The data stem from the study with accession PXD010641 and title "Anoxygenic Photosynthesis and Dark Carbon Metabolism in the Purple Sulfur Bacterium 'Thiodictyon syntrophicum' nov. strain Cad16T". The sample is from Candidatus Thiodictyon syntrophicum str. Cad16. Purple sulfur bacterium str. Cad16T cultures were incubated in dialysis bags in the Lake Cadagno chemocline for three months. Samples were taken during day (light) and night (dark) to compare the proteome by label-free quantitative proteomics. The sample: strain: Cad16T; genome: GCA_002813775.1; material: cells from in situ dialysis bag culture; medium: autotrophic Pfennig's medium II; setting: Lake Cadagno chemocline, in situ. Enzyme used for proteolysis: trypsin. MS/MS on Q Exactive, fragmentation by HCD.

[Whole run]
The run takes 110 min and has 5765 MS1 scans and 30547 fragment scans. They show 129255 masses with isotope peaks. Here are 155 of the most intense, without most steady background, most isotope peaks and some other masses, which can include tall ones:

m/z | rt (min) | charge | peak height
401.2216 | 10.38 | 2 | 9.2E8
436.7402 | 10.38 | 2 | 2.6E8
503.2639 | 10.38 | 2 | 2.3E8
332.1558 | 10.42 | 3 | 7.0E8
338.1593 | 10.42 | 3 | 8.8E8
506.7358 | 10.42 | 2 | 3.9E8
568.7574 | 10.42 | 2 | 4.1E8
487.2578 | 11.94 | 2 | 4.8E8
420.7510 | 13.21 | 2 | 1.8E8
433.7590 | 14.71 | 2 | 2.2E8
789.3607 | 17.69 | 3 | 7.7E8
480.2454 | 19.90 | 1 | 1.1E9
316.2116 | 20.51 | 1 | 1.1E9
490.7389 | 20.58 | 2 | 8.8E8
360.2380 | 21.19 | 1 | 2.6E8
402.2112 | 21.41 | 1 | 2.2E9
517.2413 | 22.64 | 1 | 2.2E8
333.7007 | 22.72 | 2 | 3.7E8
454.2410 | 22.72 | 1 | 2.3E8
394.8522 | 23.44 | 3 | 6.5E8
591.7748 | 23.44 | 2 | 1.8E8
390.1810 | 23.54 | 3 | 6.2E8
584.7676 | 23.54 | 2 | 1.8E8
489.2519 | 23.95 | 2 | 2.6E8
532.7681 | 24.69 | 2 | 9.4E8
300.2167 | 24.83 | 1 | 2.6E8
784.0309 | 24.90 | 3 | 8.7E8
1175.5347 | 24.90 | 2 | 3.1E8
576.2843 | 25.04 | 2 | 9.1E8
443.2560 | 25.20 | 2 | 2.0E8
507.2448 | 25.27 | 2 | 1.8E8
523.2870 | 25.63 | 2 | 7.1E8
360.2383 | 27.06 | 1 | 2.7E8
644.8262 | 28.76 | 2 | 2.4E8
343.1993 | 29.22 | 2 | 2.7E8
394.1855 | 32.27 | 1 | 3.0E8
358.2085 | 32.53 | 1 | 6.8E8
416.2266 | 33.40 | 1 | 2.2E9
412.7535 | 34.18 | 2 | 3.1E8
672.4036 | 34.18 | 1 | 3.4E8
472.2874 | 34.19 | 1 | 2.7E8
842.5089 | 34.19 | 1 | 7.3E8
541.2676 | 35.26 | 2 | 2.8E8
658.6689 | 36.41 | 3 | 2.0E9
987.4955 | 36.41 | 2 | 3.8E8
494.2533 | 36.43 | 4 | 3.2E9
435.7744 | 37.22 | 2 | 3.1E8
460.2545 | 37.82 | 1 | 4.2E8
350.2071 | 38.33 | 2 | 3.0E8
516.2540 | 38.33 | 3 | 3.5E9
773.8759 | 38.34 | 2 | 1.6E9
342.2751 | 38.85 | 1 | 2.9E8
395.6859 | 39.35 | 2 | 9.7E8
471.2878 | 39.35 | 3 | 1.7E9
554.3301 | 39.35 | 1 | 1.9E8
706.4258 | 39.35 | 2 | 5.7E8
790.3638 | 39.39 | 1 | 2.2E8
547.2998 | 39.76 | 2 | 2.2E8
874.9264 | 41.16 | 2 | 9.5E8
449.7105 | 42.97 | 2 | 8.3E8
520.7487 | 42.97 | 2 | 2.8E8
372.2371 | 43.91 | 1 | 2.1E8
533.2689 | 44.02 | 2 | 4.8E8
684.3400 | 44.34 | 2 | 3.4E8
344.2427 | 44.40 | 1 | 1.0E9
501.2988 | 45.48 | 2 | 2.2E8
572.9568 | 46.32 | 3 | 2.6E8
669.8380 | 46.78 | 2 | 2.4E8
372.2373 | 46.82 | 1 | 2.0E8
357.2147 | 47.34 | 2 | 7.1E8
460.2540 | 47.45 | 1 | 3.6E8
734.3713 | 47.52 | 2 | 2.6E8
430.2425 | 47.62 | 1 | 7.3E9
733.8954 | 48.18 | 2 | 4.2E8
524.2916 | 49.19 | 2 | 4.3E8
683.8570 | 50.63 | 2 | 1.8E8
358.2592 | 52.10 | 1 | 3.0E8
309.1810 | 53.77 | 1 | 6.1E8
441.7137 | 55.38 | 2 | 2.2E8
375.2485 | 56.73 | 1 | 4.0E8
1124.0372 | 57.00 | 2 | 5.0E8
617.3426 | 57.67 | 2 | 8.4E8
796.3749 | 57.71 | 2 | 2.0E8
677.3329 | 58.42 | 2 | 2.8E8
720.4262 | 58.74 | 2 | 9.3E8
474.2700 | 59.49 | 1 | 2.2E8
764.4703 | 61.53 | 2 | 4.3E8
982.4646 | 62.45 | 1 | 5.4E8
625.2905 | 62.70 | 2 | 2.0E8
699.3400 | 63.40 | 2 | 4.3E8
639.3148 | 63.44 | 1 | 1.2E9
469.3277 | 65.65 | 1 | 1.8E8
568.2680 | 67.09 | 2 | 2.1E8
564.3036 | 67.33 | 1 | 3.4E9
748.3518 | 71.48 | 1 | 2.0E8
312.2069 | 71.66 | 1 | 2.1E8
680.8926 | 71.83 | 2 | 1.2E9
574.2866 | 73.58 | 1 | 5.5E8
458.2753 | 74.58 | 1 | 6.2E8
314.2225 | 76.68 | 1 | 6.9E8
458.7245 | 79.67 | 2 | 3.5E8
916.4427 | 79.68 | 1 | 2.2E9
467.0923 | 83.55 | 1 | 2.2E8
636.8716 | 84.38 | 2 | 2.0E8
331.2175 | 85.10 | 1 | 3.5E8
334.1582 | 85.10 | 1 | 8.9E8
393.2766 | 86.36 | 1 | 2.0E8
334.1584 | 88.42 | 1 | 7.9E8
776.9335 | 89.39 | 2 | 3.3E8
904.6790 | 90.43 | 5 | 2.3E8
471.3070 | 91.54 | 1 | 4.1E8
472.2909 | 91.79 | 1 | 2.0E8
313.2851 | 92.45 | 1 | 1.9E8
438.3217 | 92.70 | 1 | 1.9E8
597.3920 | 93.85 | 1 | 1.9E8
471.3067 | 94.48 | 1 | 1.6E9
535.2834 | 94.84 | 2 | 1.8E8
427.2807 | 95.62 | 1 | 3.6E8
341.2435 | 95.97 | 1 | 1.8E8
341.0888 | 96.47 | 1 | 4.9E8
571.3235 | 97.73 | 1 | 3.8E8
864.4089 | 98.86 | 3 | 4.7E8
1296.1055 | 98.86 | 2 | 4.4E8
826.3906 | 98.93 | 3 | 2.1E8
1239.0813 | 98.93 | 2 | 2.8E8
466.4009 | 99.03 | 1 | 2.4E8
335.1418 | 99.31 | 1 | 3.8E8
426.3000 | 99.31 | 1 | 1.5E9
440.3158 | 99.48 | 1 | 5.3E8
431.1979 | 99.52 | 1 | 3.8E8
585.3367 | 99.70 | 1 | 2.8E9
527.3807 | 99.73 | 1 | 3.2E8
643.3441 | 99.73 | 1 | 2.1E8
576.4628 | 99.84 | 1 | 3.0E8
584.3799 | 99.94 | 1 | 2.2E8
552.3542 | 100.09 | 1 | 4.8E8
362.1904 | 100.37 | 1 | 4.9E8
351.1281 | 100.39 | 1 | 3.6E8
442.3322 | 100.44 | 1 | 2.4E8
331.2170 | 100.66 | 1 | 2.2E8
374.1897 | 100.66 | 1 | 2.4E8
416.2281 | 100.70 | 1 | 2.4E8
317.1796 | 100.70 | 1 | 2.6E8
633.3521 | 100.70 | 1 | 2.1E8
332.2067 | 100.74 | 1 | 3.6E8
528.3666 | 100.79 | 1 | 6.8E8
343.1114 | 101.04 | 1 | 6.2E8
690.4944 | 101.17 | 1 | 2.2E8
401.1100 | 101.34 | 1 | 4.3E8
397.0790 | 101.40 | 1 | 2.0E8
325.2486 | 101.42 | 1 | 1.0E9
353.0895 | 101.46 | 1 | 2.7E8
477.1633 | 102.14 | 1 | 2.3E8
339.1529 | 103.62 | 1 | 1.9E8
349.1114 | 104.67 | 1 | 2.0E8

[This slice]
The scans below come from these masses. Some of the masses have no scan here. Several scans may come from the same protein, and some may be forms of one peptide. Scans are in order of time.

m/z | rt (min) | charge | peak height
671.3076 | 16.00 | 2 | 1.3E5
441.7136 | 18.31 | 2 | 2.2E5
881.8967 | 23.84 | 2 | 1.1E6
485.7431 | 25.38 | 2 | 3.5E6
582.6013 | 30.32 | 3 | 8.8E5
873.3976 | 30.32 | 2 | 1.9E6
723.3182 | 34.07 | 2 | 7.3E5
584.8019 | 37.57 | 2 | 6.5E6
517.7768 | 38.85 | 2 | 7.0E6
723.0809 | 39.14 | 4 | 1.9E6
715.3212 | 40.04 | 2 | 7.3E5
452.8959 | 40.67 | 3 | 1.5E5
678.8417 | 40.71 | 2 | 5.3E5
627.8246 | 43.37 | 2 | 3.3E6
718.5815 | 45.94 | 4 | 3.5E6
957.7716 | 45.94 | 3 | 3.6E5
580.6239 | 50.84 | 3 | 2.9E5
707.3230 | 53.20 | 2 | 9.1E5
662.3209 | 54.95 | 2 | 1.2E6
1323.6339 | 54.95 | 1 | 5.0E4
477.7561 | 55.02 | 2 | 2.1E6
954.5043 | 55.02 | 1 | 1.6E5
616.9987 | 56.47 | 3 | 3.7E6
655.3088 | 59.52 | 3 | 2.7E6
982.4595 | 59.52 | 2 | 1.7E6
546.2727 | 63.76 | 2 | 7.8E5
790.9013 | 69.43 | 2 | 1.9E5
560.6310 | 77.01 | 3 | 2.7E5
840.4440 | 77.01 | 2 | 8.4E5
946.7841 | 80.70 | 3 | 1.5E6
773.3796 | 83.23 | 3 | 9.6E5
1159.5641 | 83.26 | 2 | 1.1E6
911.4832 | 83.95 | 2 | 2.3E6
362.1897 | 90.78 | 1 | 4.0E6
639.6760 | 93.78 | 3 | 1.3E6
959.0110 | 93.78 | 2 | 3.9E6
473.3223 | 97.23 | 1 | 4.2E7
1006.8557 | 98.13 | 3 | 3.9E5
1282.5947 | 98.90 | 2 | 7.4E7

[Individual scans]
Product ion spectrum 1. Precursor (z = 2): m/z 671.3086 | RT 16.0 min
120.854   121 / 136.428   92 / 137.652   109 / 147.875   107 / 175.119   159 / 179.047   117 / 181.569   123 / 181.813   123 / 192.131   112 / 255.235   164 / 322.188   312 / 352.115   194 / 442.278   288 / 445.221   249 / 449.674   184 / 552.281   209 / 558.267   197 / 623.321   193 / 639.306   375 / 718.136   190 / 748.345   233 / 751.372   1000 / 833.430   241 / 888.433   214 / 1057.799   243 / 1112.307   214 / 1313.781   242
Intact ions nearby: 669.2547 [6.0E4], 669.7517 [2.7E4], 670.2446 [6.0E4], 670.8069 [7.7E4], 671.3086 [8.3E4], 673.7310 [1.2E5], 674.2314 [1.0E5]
Best match: YAAM(+15.99)HGAATEFR via the M+1 peak
Match confidence: 99%
Runners-up: n/a
Peak assignments: y1 = 175.119; y2 = 322.188; y4 = 552.281; y5 = 623.321; y7 = 751.372; y8 = 888.433

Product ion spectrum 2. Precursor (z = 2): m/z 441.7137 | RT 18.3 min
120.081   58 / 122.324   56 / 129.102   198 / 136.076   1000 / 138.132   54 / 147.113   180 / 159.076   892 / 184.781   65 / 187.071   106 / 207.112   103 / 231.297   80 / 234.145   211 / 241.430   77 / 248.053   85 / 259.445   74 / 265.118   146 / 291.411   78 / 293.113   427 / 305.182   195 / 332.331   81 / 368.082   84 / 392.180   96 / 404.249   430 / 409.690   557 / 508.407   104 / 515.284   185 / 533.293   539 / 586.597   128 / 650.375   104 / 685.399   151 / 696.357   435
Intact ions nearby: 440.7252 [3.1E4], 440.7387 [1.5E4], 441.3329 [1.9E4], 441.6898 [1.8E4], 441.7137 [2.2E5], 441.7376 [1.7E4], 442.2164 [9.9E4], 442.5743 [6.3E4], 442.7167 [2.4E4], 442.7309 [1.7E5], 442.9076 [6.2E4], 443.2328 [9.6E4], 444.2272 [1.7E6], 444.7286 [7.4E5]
Best match: DAYEVASK
Match confidence: 99%
Runners-up: n/a
Peak assignments: y1-H2O = 129.102; imm Y = 136.076; y1 = 147.113; a2 = 159.076; b2 = 187.071; y2 = 234.145; int YE-CO = 265.118; int YE = 293.113; y3 = 305.182; int YEV = 392.180; y4 = 404.249; y5-H2O = 515.284; y5 = 533.293; y6 = 696.357

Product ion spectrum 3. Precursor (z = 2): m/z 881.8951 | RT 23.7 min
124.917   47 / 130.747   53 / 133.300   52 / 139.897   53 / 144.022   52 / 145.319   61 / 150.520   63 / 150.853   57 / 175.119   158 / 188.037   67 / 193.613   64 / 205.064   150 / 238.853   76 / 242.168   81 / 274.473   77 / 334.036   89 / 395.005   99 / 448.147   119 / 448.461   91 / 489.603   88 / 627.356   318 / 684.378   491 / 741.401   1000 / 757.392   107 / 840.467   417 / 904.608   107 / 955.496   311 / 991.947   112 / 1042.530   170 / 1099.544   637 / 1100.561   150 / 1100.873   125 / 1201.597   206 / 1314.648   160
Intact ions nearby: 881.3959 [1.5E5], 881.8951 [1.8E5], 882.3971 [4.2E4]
Best match: GM(+15.99)ENNTGSDVGGPNQIR via the M+1 peak
Match confidence: 99%
Runners-up: n/a
Peak assignments: y1 = 175.119; b2 = 205.064; b4 = 448.147; y5 = 627.356; y6 = 684.378; y7 = 741.401; y8 = 840.467; y9 = 955.496; y10 = 1042.530; y11 = 1099.544; y13 = 1314.648

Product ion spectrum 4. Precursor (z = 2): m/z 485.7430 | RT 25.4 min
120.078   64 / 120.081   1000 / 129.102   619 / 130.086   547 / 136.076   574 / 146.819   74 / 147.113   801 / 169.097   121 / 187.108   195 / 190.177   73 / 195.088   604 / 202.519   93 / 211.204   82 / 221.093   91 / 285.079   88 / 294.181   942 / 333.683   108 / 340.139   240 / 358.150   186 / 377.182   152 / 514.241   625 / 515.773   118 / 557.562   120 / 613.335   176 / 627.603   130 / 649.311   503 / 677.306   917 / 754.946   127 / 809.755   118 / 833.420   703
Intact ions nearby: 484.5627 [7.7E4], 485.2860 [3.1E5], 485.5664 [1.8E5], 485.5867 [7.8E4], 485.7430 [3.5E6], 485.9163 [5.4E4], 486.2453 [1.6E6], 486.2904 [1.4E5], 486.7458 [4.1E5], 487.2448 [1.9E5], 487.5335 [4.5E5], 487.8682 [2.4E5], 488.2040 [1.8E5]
Best match: HGYVGYFK
Match confidence: 99%
Runners-up: n/a
Peak assignments: imm F = 120.081; y1-H2O = 129.102; y1-NH3 = 130.086; imm Y = 136.076; y1 = 147.113; b2 = 195.088; int GY = 221.093; y2 = 294.181; b3-H2O = 340.139; b3 = 358.150; int GYVG = 377.182; b5 = 514.241; y5 = 613.335; a6 = 649.311; b6 = 677.306; y7 = 833.420

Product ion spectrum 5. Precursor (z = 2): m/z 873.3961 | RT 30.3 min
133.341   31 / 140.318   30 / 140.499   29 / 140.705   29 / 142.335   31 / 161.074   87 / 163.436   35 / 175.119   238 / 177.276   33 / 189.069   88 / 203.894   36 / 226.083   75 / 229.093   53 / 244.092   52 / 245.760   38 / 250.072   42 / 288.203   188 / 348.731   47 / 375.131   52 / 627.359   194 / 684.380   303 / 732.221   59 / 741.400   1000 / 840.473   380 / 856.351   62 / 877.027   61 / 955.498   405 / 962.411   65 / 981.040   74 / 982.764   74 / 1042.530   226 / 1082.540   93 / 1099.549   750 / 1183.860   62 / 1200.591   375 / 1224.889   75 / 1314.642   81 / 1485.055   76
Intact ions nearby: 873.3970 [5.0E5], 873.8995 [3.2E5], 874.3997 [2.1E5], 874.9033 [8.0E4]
Best match: GMENNTGSDVGGPNQIR
Match confidence: 99%
Runners-up: n/a
Peak assignments: a2 = 161.074; y1 = 175.119; b2 = 189.069; int EN-H2O = 226.083; int NN = 229.093; int EN = 244.092; y2 = 288.203; int MEN = 375.131; y5 = 627.359; y6 = 684.380; y7 = 741.400; y8 = 840.473; y9 = 955.498; y10 = 1042.530; y11 = 1099.549; y12 = 1200.591; y13 = 1314.642

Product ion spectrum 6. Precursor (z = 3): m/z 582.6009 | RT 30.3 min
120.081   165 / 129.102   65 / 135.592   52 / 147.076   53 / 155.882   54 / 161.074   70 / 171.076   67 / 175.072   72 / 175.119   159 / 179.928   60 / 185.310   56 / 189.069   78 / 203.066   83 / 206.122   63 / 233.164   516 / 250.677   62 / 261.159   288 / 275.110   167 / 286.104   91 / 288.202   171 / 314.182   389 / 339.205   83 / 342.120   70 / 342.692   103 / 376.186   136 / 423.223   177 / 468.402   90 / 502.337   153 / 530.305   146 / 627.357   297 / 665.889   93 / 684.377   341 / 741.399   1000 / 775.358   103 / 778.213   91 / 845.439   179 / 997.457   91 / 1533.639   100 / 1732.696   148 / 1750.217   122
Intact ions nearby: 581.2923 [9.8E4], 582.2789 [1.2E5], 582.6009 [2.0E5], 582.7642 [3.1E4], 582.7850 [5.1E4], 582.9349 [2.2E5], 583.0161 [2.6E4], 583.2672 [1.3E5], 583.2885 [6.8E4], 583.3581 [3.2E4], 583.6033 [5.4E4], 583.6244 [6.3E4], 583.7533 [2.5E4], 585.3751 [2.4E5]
The same neutral mass as scan 5, in a different charge state and at about the same time. Recurring here: scan 5's b2, y1, y2, y5, y6 and y7.
Best match: GMENNTGSDVGGPNQIR
Match confidence: 90%
Runners-up: n/a
Peak assignments: a2 = 161.074; int SD-CO = 175.072; y1 = 175.119; b2 = 189.069; int SD = 203.066; y2 = 288.202; y5^2+ = 314.182; y6^2+ = 342.692; y4 = 530.305; y5 = 627.357; y6 = 684.377; y7 = 741.399

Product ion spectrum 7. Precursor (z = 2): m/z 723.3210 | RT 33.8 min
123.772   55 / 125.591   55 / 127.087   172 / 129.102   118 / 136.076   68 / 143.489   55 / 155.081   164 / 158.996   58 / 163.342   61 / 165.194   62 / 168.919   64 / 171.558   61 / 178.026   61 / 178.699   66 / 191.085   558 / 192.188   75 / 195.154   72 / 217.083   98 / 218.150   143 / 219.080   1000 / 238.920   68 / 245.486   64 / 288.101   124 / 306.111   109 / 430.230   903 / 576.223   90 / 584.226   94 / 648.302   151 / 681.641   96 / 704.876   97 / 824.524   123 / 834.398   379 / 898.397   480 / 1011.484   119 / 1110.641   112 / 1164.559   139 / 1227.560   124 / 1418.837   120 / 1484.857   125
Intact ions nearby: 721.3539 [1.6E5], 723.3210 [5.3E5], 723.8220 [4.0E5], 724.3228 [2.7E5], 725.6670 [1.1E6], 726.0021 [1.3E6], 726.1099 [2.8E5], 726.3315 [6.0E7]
Best match: M(+15.99)ASELSYAM(+15.99)PDAK
Match confidence: 99%
Runners-up: n/a
Peak assignments: y1-H2O = 129.102; imm Y = 136.076; b2-CH4SO = 155.081; a2 = 191.085; int SE = 217.083; y2 = 218.150; b2 = 219.080; b3-H2O = 288.101; b3 = 306.111; y4 = 430.230; y6 = 648.302; y8-CH4SO = 834.398; y8 = 898.397; y9 = 1011.484; y11 = 1227.560

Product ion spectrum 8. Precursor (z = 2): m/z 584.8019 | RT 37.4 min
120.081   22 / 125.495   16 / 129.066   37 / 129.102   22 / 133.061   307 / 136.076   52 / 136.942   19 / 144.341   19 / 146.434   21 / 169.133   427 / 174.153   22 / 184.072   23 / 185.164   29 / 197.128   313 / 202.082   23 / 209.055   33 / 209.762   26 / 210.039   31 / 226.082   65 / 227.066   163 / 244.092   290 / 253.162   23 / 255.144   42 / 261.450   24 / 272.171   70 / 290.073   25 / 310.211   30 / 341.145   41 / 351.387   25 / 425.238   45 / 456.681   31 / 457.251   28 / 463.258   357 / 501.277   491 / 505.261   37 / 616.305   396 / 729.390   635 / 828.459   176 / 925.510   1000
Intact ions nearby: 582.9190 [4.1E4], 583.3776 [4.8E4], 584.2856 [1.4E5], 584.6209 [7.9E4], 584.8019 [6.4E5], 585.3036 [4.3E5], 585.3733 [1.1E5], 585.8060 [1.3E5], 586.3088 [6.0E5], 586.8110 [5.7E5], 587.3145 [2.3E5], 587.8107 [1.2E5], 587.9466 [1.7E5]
Best match: DQPVLDGATPR
Match confidence: 99%
Runners-up: n/a
Peak assignments: int GA = 129.066; int PV-CO = 169.133; int PV = 197.128; b2-H2O = 226.082; b2-NH3 = 227.066; b2 = 244.092; y2-NH3 = 255.144; y2 = 272.171; int PVL = 310.211; b3 = 341.145; int PVLD = 425.238; y9^2+ = 463.258; y5 = 501.277; y6 = 616.305; y7 = 729.390; y8 = 828.459; y9 = 925.510

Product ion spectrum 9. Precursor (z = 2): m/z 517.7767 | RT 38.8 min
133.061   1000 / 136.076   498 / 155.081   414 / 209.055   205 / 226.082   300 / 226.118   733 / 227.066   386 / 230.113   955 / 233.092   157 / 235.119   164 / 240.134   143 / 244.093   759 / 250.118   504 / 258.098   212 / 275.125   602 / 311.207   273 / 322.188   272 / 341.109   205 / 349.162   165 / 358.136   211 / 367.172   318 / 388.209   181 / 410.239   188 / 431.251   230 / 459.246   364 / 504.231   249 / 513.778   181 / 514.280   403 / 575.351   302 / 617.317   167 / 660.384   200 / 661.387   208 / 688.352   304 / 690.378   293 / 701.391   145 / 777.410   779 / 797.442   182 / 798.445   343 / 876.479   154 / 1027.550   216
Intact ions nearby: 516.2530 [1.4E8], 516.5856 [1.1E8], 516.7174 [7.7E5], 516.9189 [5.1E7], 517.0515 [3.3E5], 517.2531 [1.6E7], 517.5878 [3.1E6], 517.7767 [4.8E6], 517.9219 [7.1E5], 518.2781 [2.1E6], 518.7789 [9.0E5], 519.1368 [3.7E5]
Best match: GTVSDSLLSR
Match confidence: 90%
Runners-up: n/a
Peak assignments: b3-H2O = 240.134; y5 = 575.351; y6 = 690.378; y7 = 777.410; y8 = 876.479

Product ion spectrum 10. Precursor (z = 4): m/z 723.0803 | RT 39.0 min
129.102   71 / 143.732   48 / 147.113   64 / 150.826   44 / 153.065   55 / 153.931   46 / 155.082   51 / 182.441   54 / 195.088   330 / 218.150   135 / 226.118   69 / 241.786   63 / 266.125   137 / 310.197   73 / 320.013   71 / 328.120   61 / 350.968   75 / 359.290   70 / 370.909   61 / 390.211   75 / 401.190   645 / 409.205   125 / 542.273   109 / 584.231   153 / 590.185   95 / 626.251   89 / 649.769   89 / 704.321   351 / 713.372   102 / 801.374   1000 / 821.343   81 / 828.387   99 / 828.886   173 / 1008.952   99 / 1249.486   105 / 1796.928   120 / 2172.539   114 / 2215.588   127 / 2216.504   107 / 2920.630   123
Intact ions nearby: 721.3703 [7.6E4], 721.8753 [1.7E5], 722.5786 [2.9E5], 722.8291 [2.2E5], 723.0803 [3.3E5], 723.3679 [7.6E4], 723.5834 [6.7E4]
Best match: GHAYLM(+15.99)GVVQHPYGESDTGAPGANEDAK via the M+2 peak
Match confidence: 85%
Runners-up: n/a
Peak assignments: y1-H2O = 129.102; y1 = 147.113; int PG = 155.082; b2 = 195.088; y2 = 218.150; int GAP = 226.118; b3 = 266.125; y8^2+ = 401.190; b5 = 542.273; int PGANED = 584.231; y7 = 704.321; y8 = 801.374; b15^2+ = 828.387; b15^2+ M+1 = 828.886

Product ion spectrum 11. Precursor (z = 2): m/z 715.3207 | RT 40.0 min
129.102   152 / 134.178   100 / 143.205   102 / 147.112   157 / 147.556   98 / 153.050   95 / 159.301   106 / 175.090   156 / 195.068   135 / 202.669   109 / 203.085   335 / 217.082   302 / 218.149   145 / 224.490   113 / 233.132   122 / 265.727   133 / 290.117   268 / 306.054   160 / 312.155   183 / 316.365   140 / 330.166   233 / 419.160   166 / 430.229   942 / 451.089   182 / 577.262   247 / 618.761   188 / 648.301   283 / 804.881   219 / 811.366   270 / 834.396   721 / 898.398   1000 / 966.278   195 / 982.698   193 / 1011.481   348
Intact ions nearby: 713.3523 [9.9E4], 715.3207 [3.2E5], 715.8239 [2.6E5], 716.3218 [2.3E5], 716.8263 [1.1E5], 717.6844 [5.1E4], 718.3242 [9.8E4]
Relative to scan 7, the neutral mass is about 16.00 Da lighter. Shared peaks include that scan's y2, y4, y6, y8 and y9. Moved by the same mass: that scan's b2 to 203.085, b3 to 290.117.
Best match: MASELSYAM(+15.99)PDAK
Match confidence: 99%
Runners-up: n/a
Peak assignments: y1-H2O = 129.102; y1 = 147.112; a2 = 175.090; b2 = 203.085; int SE = 217.082; y2 = 218.149; b3 = 290.117; int SEL-H2O = 312.155; int SEL = 330.166; b4 = 419.160; y4 = 430.229; y5 = 577.262; y6 = 648.301; y7 = 811.366; y8-CH4SO = 834.396; y8 = 898.398; y9 = 1011.481

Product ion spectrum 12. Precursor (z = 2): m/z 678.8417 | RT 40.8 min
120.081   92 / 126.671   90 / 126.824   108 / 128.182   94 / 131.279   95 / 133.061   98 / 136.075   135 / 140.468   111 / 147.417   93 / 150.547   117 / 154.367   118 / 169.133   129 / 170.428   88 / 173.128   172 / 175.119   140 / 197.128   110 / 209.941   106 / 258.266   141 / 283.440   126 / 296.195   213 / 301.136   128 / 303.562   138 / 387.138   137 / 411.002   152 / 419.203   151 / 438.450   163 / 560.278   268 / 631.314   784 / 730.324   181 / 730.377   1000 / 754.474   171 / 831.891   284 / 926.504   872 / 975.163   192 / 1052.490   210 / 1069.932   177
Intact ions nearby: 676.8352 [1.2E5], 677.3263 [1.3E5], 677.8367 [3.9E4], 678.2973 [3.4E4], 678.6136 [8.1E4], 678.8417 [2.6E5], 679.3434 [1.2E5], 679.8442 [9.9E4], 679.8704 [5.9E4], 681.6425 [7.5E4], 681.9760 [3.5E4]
Best match: LSDDPVVAGADAAR
Match confidence: 90%
Runners-up: n/a
Peak assignments: int PV-CO = 169.133; a2 = 173.128; y1 = 175.119; int PV = 197.128; int PVV = 296.195; y6 = 560.278; y7 = 631.314; y8 = 730.377; y10 = 926.504

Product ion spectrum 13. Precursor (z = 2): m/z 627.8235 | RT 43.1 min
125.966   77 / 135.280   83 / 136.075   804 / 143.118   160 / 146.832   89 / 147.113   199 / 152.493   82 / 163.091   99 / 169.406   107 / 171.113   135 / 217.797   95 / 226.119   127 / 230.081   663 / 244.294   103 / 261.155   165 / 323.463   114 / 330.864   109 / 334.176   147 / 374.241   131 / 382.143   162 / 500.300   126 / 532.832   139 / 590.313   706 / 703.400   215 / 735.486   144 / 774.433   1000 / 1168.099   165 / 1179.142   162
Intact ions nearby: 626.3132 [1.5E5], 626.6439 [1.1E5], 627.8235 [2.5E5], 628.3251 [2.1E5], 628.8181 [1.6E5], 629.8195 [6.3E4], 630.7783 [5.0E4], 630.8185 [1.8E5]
Best match: VAYM(+15.99)AISELNK
Match confidence: 99%
Runners-up: n/a
Peak assignments: imm Y = 136.075; a2 = 143.118; y1 = 147.113; b2 = 171.113; y2 = 261.155; b3 = 334.176; y3 = 374.241; int AYM(+15.99) = 382.143; y5 = 590.313; y6 = 703.400; y7 = 774.433

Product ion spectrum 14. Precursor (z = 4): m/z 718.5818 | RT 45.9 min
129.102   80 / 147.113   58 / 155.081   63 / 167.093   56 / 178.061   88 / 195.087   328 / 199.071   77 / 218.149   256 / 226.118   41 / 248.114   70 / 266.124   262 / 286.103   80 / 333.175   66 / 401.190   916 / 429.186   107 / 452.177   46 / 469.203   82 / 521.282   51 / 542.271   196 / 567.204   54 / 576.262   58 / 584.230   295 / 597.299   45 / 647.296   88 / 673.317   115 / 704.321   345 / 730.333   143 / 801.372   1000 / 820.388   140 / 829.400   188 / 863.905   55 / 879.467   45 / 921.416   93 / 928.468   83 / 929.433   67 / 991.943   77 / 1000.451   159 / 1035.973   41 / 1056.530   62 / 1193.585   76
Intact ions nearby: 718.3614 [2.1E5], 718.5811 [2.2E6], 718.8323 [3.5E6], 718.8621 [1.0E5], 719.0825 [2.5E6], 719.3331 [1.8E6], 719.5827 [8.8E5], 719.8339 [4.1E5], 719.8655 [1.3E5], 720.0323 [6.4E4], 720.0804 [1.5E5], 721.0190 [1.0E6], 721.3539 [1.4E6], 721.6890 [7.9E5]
Best match: GHAYLMGVVQHPYGESDTGAPGANEDAK
Match confidence: 99%
Runners-up: n/a
Peak assignments: y1-H2O = 129.102; y1 = 147.113; int PG = 155.081; y3^2+ = 167.093; b2 = 195.087; y2 = 218.149; int GAP = 226.118; b3-H2O = 248.114; b3 = 266.124; y3 = 333.175; y8^2+ = 401.190; b4 = 429.186; int PGANE = 469.203; b5 = 542.271; y5 = 576.262; int PGANED = 584.230; b11^2+ = 597.299; y6 = 647.296; b6 = 673.317; y7 = 704.321; b7 = 730.333; y8 = 801.372; b15^2+ = 820.388; b8 = 829.400; b16^2+ = 863.905; b17^2+ = 921.416; b9 = 928.468; y10 = 929.433; b19-NH3^2+ = 991.943; b19^2+ = 1000.451; b20^2+ = 1035.973; b10 = 1056.530; b11 = 1193.585

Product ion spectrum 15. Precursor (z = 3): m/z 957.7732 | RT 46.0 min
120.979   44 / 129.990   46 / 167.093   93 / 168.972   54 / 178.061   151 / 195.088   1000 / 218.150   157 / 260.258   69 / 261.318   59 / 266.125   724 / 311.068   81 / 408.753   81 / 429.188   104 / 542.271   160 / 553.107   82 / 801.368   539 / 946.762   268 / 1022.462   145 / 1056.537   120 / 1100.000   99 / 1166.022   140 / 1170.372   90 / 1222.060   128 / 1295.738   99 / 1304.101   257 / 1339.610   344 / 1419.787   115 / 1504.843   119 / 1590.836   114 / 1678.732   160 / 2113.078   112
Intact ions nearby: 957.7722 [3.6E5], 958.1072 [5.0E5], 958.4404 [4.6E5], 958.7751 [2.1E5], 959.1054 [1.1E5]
Same neutral mass as scan 14, at another charge and at about the same time. Recurring here: that scan's b2, b3, b4, b5, b10, y2, y3^2+ and y8.
Best match: GHAYLMGVVQHPYGESDTGAPGANEDAK
Match confidence: 90%
Runners-up: n/a
Peak assignments: y3^2+ = 167.093; b2 = 195.088; y2 = 218.150; b3 = 266.125; b4 = 429.188; b5 = 542.271; y8 = 801.368; b10 = 1056.537; y22^2+ = 1100.000; y24^2+ = 1222.060; y17 = 1678.732

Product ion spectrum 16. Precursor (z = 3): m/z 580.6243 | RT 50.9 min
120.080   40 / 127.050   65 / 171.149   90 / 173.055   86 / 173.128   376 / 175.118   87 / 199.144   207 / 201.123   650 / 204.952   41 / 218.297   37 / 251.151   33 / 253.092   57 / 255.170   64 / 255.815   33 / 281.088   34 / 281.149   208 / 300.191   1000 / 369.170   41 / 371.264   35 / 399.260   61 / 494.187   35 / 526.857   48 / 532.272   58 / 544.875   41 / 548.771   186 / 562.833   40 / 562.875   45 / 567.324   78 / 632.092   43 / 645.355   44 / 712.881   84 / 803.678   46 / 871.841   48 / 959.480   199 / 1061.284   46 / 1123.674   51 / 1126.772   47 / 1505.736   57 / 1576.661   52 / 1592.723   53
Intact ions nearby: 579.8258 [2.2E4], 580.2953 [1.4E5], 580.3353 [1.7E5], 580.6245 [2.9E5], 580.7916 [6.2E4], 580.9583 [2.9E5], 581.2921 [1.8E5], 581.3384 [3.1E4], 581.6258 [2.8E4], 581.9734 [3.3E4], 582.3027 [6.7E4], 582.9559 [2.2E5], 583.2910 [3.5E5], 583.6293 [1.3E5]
Best match: GDGSLTLHGEQLELDR
Match confidence: 90%
Runners-up: n/a
Peak assignments: b2 = 173.055; y1 = 175.118; y4 = 532.272; y9^2+ = 548.771; y5 = 645.355; y8 = 959.480

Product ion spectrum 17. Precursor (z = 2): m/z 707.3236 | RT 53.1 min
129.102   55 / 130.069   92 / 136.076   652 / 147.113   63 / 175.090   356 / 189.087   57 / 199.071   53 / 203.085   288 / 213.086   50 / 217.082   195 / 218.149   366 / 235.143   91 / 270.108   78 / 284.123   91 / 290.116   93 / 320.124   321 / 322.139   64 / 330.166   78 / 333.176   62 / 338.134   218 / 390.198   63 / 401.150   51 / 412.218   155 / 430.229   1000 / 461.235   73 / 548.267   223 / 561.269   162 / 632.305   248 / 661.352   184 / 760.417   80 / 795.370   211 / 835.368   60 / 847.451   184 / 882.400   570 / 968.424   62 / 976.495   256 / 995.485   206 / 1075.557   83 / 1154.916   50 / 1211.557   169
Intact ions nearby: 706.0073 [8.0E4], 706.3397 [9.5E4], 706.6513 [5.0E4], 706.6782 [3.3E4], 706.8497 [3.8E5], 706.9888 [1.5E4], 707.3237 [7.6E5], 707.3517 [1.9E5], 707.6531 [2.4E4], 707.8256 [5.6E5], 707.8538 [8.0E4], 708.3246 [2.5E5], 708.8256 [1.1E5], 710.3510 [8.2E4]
Compared with scan 11, the neutral mass is about 15.99 Da lighter. Shared peaks include scan 11's b2, b3, y1, y2 and y4. Moved by the same mass: that scan's y5 to 561.269, y6 to 632.305, y7 to 795.370, y8 to 882.400, y9 to 995.485.
Best match: MASELSYAMPDAK
Match confidence: 99%
Runners-up: n/a
Peak assignments: y1-H2O = 129.102; imm Y = 136.076; y1 = 147.113; a2 = 175.090; int SE-CO = 189.087; int SE-H2O = 199.071; b2 = 203.085; int PD = 213.086; int SE = 217.082; y2 = 218.149; int PDA = 284.123; b3 = 290.116; int SYA = 322.139; int SEL = 330.166; y3 = 333.176; b4-H2O = 401.150; y4-H2O = 412.218; y4 = 430.229; y5 = 561.269; y6 = 632.305; y7 = 795.370; b8-H2O = 835.368; y8 = 882.400; y9 = 995.485; y11 = 1211.557

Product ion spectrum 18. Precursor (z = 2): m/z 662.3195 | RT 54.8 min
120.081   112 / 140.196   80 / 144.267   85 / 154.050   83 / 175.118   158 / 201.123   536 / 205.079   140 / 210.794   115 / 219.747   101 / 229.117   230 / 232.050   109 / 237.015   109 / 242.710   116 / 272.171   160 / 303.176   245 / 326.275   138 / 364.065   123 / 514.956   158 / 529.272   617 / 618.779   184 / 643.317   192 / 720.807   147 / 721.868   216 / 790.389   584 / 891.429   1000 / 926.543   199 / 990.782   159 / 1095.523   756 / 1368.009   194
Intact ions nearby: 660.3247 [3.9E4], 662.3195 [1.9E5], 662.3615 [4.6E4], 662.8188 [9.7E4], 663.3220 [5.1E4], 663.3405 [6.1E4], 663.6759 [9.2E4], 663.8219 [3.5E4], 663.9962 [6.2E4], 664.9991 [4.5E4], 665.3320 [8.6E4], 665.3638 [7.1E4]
Best match: VEGFTFNPEQR
Match confidence: 99%
Runners-up: n/a
Peak assignments: imm F = 120.081; y1 = 175.118; a2 = 201.123; b2 = 229.117; y2 = 303.176; y4 = 529.272; y5 = 643.317; y6 = 790.389; y7 = 891.429; y9 = 1095.523

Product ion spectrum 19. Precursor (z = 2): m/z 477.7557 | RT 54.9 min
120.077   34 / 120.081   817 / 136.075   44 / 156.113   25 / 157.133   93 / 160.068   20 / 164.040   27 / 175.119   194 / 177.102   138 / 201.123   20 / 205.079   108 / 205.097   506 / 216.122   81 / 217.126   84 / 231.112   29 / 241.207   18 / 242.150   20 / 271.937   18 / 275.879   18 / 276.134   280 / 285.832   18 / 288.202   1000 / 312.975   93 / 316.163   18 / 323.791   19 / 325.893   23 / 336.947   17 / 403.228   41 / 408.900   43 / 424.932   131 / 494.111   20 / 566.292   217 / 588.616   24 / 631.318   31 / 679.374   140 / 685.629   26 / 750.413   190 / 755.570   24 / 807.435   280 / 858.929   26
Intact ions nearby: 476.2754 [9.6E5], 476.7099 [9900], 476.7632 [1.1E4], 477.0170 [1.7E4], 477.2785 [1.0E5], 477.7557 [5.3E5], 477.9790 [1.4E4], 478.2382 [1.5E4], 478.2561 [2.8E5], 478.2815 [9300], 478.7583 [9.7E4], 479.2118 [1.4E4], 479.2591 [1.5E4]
Best match: FGAIYDIR
Match confidence: 99%
Runners-up: n/a
Peak assignments: imm F = 120.081; imm Y = 136.075; y1 = 175.119; a2 = 177.102; b2 = 205.097; int GAI = 242.150; b3 = 276.134; y2 = 288.202; y3 = 403.228; y4 = 566.292; y5 = 679.374; y6 = 750.413; y7 = 807.435

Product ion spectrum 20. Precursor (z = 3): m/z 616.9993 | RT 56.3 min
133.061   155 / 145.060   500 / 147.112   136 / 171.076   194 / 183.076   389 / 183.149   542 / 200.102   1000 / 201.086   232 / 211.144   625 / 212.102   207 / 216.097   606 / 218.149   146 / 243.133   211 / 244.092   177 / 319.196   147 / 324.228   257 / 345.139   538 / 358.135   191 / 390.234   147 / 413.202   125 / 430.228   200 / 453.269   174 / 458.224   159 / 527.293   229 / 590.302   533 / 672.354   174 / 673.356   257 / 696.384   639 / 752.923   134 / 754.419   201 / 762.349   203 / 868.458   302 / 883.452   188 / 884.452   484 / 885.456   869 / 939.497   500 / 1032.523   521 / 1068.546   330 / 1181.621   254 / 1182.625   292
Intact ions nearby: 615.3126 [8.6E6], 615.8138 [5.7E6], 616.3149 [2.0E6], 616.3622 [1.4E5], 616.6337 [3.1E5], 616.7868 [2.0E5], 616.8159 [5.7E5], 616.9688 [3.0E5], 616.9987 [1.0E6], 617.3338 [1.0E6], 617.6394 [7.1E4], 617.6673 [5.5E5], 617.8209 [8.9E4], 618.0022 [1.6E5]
Best match: SGAELPLLEANGGIHATAK
Match confidence: 99%
Runners-up: n/a
Peak assignments: b2 = 145.060; y1 = 147.112; b3 = 216.097; y2 = 218.149; y3 = 319.196; int LPL = 324.228; b4 = 345.139; y4 = 390.234; a5 = 430.228; int ELPL = 453.269; b5 = 458.224; y5 = 527.293; y14^2+ = 696.384; y15^2+ = 752.923; y8 = 754.419; y9 = 868.458; y10 = 939.497; y11 = 1068.546; y12 = 1181.621; y12 M+1 = 1182.625

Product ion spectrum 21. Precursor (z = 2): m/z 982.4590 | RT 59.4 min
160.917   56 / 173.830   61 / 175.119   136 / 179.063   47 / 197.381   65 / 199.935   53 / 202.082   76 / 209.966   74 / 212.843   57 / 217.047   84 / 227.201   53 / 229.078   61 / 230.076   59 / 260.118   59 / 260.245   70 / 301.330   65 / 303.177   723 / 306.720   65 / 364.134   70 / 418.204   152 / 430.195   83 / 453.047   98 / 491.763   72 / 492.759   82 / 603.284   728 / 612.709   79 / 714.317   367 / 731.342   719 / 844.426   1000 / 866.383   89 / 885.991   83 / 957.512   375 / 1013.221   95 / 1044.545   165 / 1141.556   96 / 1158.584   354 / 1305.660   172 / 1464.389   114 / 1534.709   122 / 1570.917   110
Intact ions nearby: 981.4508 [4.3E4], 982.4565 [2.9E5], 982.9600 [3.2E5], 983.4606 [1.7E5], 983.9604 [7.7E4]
Best match: ISNDNDFNSLIQGQDQR
Match confidence: 99%
Runners-up: n/a
Peak assignments: y1 = 175.119; int SN = 202.082; int ND = 230.076; y2 = 303.177; y3 = 418.204; b4 = 430.195; y5 = 603.284; y6-NH3 = 714.317; y6 = 731.342; y7 = 844.426; y8 = 957.512; y9 = 1044.545; y10-NH3 = 1141.556; y10 = 1158.584; y11 = 1305.660; y13 = 1534.709

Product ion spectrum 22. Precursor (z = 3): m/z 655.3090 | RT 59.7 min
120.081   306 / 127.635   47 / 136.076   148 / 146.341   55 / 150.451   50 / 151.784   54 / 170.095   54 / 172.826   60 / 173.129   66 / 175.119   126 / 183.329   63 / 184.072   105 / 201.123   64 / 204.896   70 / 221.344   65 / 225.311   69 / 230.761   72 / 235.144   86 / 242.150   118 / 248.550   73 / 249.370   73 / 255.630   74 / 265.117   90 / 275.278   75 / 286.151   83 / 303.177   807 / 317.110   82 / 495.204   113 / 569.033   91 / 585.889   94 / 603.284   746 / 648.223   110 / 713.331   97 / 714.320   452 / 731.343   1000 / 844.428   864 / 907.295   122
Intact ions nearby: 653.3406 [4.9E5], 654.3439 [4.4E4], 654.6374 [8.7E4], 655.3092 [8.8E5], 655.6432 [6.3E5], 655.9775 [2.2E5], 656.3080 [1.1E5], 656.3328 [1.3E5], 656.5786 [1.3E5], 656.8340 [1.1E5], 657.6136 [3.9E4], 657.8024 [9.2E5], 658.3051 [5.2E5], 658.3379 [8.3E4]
Same neutral mass as scan 21, in a different charge state and at about the same time. The peaks in common include that scan's y1, y2, y5, y6 and y7.
Best match: ISNDNDFNSLIQGQDQR
Match confidence: 90%
Runners-up: n/a
Peak assignments: imm F = 120.081; a2 = 173.129; y1 = 175.119; b2 = 201.123; int IQ = 242.150; y2-NH3 = 286.151; y2 = 303.177; int SND = 317.110; y5 = 603.284; y6-H2O = 713.331; y6-NH3 = 714.320; y6 = 731.343; y7 = 844.428

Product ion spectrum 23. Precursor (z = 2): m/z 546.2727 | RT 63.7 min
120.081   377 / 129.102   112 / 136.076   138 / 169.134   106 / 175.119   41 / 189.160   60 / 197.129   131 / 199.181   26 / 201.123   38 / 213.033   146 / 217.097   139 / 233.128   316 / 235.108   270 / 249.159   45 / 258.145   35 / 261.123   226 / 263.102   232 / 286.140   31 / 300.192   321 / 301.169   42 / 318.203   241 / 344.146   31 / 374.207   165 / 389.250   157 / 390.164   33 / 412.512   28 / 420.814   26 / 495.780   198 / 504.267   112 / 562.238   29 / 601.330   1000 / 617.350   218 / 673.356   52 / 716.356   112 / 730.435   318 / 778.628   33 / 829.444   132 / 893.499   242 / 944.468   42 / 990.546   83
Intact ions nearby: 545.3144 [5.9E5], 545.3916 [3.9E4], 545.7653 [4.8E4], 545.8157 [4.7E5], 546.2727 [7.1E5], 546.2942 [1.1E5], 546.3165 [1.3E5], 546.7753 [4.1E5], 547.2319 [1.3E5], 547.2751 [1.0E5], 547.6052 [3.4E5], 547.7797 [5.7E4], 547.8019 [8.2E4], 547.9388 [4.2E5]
Best match: FDLDPDLTR
Match confidence: 99%
Runners-up: n/a
Peak assignments: imm F = 120.081; y1 = 175.119; a2 = 235.108; b2 = 263.102; y5^2+ = 301.169; int DLD = 344.146; y3 = 389.250; y5 = 601.330; y6 = 716.356; y7 = 829.444; y8 = 944.468

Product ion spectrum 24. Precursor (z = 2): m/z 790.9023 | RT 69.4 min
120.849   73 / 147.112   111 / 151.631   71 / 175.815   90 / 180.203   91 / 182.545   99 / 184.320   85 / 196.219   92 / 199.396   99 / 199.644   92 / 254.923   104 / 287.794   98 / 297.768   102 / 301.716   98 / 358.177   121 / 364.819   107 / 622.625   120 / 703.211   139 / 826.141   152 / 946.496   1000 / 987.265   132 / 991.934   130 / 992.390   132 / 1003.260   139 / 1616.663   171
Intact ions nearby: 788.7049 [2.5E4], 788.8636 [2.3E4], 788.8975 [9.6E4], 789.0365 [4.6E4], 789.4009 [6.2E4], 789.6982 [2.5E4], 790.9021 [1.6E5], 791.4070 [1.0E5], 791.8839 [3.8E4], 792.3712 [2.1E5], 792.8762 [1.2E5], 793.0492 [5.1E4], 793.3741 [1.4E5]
Best match: VSIDGYPLTPAEYR
Match confidence: 45%
Runners-up: n/a
Peak assignments: b9 = 946.496

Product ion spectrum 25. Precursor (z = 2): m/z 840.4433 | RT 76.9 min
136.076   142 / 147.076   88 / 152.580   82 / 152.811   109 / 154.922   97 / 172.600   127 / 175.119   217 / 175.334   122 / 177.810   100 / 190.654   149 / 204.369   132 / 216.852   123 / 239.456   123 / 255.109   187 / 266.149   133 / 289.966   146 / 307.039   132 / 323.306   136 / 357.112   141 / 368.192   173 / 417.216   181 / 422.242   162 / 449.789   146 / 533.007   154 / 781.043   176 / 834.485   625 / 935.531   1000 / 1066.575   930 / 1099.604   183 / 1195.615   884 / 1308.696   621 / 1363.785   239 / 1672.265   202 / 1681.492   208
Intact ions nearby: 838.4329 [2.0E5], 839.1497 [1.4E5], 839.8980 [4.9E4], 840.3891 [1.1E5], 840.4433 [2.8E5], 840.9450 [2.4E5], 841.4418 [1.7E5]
Best match: VNGTLEMTGYNVLLR
Match confidence: 90%
Runners-up: n/a
Peak assignments: imm Y = 136.076; y1 = 175.119; y7 = 834.485; y8 = 935.531; y9 = 1066.575; y10 = 1195.615; y11 = 1308.696

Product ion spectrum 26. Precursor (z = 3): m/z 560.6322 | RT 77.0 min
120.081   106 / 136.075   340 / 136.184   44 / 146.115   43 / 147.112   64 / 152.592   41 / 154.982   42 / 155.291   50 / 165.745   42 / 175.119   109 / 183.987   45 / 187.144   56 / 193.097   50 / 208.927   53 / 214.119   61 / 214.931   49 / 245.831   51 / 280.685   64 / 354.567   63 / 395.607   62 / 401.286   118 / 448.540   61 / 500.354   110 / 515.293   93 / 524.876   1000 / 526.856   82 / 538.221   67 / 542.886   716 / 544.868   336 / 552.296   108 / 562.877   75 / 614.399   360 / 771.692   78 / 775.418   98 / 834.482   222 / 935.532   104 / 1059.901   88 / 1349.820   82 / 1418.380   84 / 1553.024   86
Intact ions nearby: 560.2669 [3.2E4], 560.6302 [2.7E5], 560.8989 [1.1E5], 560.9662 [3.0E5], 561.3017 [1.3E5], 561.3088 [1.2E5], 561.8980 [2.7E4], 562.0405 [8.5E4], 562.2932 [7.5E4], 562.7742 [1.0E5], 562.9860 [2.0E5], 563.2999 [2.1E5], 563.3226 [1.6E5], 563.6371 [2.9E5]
Same neutral mass as scan 25, at another charge and at about the same time. Recurring here: that scan's y1, y7 and y8.
Best match: VNGTLEMTGYNVLLR
Match confidence: 99%
Runners-up: n/a
Peak assignments: imm Y = 136.075; y1 = 175.119; b2 = 214.119; y3 = 401.286; y4 = 500.354; y5 = 614.399; y7 = 834.482; y8 = 935.532

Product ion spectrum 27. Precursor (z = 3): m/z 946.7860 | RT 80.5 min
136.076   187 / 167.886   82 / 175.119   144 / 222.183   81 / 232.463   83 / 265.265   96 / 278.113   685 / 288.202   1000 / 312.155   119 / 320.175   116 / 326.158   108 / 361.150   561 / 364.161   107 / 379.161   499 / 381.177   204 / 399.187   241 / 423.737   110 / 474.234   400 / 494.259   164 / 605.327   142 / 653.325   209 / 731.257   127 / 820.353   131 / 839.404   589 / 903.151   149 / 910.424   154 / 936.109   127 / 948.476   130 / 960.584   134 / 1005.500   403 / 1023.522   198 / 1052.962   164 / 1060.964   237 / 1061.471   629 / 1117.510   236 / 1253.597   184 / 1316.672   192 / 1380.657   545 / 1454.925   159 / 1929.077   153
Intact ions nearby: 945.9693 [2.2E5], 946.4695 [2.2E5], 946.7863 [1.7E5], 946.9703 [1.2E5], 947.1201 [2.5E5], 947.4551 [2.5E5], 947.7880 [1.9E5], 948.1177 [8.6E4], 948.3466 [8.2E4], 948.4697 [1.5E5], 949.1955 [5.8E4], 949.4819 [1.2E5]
Best match: YNTLIIGEDTGSGHQNDAIWSYDLR
Match confidence: 90%
Runners-up: n/a
Peak assignments: imm Y = 136.076; y1 = 175.119; b2 = 278.113; y2 = 288.202; b3-H2O = 361.150; b3 = 379.161; b4-H2O = 474.234; b5 = 605.327; y5 = 653.325; y6 = 839.404; y16^2+ = 910.424; y8 = 1023.522; y19^2+ = 1060.964; y20^2+ = 1117.510; y11 = 1380.657
Likely interfering peptide: DPVSIGAM(+15.99)VGPEAFTEVR (2+, m/z 945.97): b3 = 312.155; b4 = 399.187; y8 = 948.476; y9 = 1005.500

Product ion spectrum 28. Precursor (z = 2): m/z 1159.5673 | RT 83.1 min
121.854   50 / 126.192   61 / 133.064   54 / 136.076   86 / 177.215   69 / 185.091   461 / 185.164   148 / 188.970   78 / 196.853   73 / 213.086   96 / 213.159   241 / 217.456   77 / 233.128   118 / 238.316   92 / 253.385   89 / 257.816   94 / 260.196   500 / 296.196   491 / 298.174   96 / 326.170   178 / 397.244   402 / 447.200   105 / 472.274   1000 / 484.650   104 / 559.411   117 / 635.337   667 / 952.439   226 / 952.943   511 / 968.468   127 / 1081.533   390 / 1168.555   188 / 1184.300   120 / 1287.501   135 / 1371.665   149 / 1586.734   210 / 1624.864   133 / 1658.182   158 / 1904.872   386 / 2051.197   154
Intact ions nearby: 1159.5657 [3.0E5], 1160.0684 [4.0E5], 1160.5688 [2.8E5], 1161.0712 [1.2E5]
Best match: VLTTPYGSETTSPYWYPDLK
Match confidence: 90%
Runners-up: n/a
Peak assignments: imm Y = 136.076; int SP = 185.091; a2 = 185.164; int PD = 213.086; b2 = 213.159; y2 = 260.196; b3-H2O = 296.196; int PDL = 326.170; b4-H2O = 397.244; int PYW = 447.200; y4 = 472.274; y5 = 635.337; y16^2+ = 952.439; y16^2+ M+1 = 952.943; y8 = 1081.533; y9 = 1168.555; y13 = 1586.734

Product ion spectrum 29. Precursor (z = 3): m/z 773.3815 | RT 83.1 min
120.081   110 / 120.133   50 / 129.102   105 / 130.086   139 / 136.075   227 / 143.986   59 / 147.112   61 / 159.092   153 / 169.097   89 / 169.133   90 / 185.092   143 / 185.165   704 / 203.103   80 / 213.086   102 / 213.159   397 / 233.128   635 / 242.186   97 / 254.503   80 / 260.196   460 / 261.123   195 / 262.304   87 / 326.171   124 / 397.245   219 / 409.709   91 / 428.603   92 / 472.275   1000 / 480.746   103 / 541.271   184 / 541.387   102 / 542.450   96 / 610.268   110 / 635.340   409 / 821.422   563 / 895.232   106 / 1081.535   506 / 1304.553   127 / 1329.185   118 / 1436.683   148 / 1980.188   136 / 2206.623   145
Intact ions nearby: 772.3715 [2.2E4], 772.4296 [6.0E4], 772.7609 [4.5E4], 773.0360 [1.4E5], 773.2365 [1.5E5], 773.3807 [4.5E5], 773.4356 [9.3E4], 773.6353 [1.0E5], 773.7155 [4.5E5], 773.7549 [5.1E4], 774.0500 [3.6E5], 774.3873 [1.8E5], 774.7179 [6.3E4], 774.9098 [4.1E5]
The same neutral mass as scan 28, in a different charge state and at about the same time. The peaks in common include that scan's b2, y2, y4, y5 and y8.
Best match: VLTTPYGSETTSPYWYPDLK
Match confidence: 90%
Runners-up: n/a
Peak assignments: y1-H2O = 129.102; y1-NH3 = 130.086; imm Y = 136.075; y1 = 147.112; imm W = 159.092; int SP = 185.092; a2 = 185.165; int TT = 203.103; int PD = 213.086; b2 = 213.159; int PY-CO = 233.128; y2-H2O = 242.186; y2 = 260.196; int PY = 261.123; int PDL = 326.171; b4-H2O = 397.245; y4 = 472.275; y8^2+ = 541.271; int PYWY = 610.268; y5 = 635.340; y6 = 821.422; y8 = 1081.535

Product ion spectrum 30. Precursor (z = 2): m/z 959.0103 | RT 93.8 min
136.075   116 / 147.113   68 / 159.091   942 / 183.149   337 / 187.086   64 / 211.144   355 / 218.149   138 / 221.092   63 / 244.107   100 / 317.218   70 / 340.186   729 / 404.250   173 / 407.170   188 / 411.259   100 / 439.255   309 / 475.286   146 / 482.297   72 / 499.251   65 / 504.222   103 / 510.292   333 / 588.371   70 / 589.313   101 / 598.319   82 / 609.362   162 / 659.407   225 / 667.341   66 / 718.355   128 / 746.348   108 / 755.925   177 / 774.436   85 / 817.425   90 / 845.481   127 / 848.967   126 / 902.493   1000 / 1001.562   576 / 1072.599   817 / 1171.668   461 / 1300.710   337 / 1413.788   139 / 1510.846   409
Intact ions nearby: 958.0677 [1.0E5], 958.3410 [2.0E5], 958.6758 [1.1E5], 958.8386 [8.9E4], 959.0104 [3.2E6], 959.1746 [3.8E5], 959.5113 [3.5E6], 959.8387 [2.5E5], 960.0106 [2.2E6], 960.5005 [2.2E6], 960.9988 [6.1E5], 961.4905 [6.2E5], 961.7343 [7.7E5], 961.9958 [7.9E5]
Best match: YGWPLEVAVGADALASVAK
Match confidence: 99%
Runners-up: n/a
Peak assignments: imm Y = 136.075; y1 = 147.113; imm W = 159.091; int PL-CO = 183.149; int PL = 211.144; y2 = 218.149; b2 = 221.092; int GW = 244.107; y3 = 317.218; int PLE = 340.186; y4 = 404.250; b3 = 407.170; int PLEV = 439.255; y5 = 475.286; b4 = 504.222; int PLEVA = 510.292; y6 = 588.371; int PLEVAV = 609.362; y7 = 659.407; a6 = 718.355; b6 = 746.348; y16^2+ = 755.925; y8 = 774.436; y17^2+ = 848.967; y10 = 902.493; y11 = 1001.562; y12 = 1072.599; y13 = 1171.668; y14 = 1300.710; y15 = 1413.788; y16 = 1510.846

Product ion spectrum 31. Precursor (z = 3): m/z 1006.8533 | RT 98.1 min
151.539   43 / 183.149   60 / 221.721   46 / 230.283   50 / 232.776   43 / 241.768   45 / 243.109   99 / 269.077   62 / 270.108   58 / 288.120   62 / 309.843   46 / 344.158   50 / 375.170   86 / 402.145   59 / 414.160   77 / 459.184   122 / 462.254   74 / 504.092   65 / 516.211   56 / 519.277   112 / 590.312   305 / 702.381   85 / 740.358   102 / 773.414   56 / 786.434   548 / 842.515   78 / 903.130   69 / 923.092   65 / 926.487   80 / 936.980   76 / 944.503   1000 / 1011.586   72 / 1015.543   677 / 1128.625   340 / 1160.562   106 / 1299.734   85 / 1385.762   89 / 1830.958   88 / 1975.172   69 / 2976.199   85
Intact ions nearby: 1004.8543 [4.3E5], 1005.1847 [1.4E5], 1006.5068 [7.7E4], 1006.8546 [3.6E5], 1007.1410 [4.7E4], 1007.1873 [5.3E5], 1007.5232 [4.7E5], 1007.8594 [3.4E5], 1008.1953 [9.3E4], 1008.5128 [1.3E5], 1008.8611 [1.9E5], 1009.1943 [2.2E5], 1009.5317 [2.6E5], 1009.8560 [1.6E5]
Best match: DTAGNPIASAYVVVQM(+15.99)SGLLAGTPVAGSLDK
Match confidence: 90%
Runners-up: n/a
Peak assignments: int AGN = 243.109; b3-H2O = 270.108; b3 = 288.120; int TAGN = 344.158; int VQM(+15.99) = 375.170; b5 = 459.184; y4 = 462.254; y5 = 519.277; y6 = 590.312; b8 = 740.358; y8 = 786.434; y10-H2O = 926.487; y10 = 944.503; y11 = 1015.543; y12 = 1128.625; b12 = 1160.562; y15 = 1385.762

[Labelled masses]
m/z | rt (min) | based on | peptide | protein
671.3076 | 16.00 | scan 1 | YAAM(+15.99)HGAATEFR via the M+1 peak | Alkaline phosphatase (A0A2K8U7W5)
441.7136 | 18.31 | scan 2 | DAYEVASK | Aminopeptidase N (A0A2K8UBS9)
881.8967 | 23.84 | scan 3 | GM(+15.99)ENNTGSDVGGPNQIR via the M+1 peak | Alkaline phosphatase (A0A2K8U7W5)
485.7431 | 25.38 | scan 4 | HGYVGYFK | Alkaline phosphatase (A0A2K8U7W5)
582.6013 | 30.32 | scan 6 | GMENNTGSDVGGPNQIR | Alkaline phosphatase (A0A2K8U7W5)
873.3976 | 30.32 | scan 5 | GMENNTGSDVGGPNQIR | Alkaline phosphatase (A0A2K8U7W5)
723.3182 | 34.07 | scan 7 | M(+15.99)ASELSYAM(+15.99)PDAK | Alkaline phosphatase (A0A2K8U7W5)
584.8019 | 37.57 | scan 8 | DQPVLDGATPR | Alkaline phosphatase (A0A2K8U7W5)
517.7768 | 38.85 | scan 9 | GTVSDSLLSR | Alkaline phosphatase (A0A2K8U7W5)
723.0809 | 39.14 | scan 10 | GHAYLM(+15.99)GVVQHPYGESDTGAPGANEDAK via the M+2 peak | Alkaline phosphatase (A0A2K8U7W5)
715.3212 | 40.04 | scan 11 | MASELSYAM(+15.99)PDAK | Alkaline phosphatase (A0A2K8U7W5)
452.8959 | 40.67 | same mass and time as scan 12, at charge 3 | LSDDPVVAGADAAR | Aminopeptidase N (A0A2K8UBS9)
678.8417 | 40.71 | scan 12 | LSDDPVVAGADAAR | Aminopeptidase N (A0A2K8UBS9)
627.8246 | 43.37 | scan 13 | VAYM(+15.99)AISELNK | Alkaline phosphatase (A0A2K8U7W5)
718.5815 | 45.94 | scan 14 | GHAYLMGVVQHPYGESDTGAPGANEDAK | Alkaline phosphatase (A0A2K8U7W5)
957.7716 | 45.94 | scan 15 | GHAYLMGVVQHPYGESDTGAPGANEDAK | Alkaline phosphatase (A0A2K8U7W5)
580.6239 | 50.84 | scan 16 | GDGSLTLHGEQLELDR | Aminopeptidase N (A0A2K8UBS9)
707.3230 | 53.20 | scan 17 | MASELSYAMPDAK | Alkaline phosphatase (A0A2K8U7W5)
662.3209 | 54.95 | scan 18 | VEGFTFNPEQR | Alkaline phosphatase (A0A2K8U7W5)
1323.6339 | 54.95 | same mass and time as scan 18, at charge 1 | VEGFTFNPEQR | Alkaline phosphatase (A0A2K8U7W5)
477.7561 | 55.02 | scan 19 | FGAIYDIR | Alkaline phosphatase (A0A2K8U7W5)
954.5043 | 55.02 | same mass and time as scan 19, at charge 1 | FGAIYDIR | Alkaline phosphatase (A0A2K8U7W5)
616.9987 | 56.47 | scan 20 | SGAELPLLEANGGIHATAK | Alkaline phosphatase (A0A2K8U7W5)
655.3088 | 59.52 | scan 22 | ISNDNDFNSLIQGQDQR | Alkaline phosphatase (A0A2K8U7W5)
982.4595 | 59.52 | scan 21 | ISNDNDFNSLIQGQDQR | Alkaline phosphatase (A0A2K8U7W5)
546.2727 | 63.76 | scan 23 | FDLDPDLTR | Aminopeptidase N (A0A2K8UBS9)
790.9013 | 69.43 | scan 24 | VSIDGYPLTPAEYR (only a guess) | Aminopeptidase N (A0A2K8UBS9), if the peptide is right
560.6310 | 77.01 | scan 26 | VNGTLEMTGYNVLLR | Alkaline phosphatase (A0A2K8U7W5)
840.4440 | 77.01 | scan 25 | VNGTLEMTGYNVLLR | Alkaline phosphatase (A0A2K8U7W5)
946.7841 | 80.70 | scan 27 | YNTLIIGEDTGSGHQNDAIWSYDLR | Alkaline phosphatase (A0A2K8U7W5)
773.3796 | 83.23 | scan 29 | VLTTPYGSETTSPYWYPDLK | Alkaline phosphatase (A0A2K8U7W5)
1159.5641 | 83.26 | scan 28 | VLTTPYGSETTSPYWYPDLK | Alkaline phosphatase (A0A2K8U7W5)
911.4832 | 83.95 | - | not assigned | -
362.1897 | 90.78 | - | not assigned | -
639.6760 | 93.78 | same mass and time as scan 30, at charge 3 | YGWPLEVAVGADALASVAK | Alkaline phosphatase (A0A2K8U7W5)
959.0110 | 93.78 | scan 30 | YGWPLEVAVGADALASVAK | Alkaline phosphatase (A0A2K8U7W5)
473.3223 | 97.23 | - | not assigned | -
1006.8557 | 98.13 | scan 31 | DTAGNPIASAYVVVQM(+15.99)SGLLAGTPVAGSLDK | Alkaline phosphatase (A0A2K8U7W5)
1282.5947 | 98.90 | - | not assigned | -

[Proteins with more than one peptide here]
- Scans 1, 3, 4, 5, 6, 7, 8, 9, 10, 11, 13, 14, 15, 17, 18, 19, 20, 21, 22, 25, 26, 27, 28, 29, 30 and 31: 17 peptides of Alkaline phosphatase (THSYN_12285, A0A2K8U7W5, Candidatus Thiodictyon). These scans cover residues 63-96, 99-134, 259-277, 284-296, 407-416, 422-433, 435-473, 493-523, 550-574 and 581-636 of its 641 residues.
- Scans 2, 12, 16 and 23: 4 peptides of Aminopeptidase N (THSYN_19910, A0A2K8UBS9, Candidatus Thiodictyon). These scans cover residues 28-36, 52-67, 507-520 and 873-880 of its 885 residues. Scan 24 may belong here too.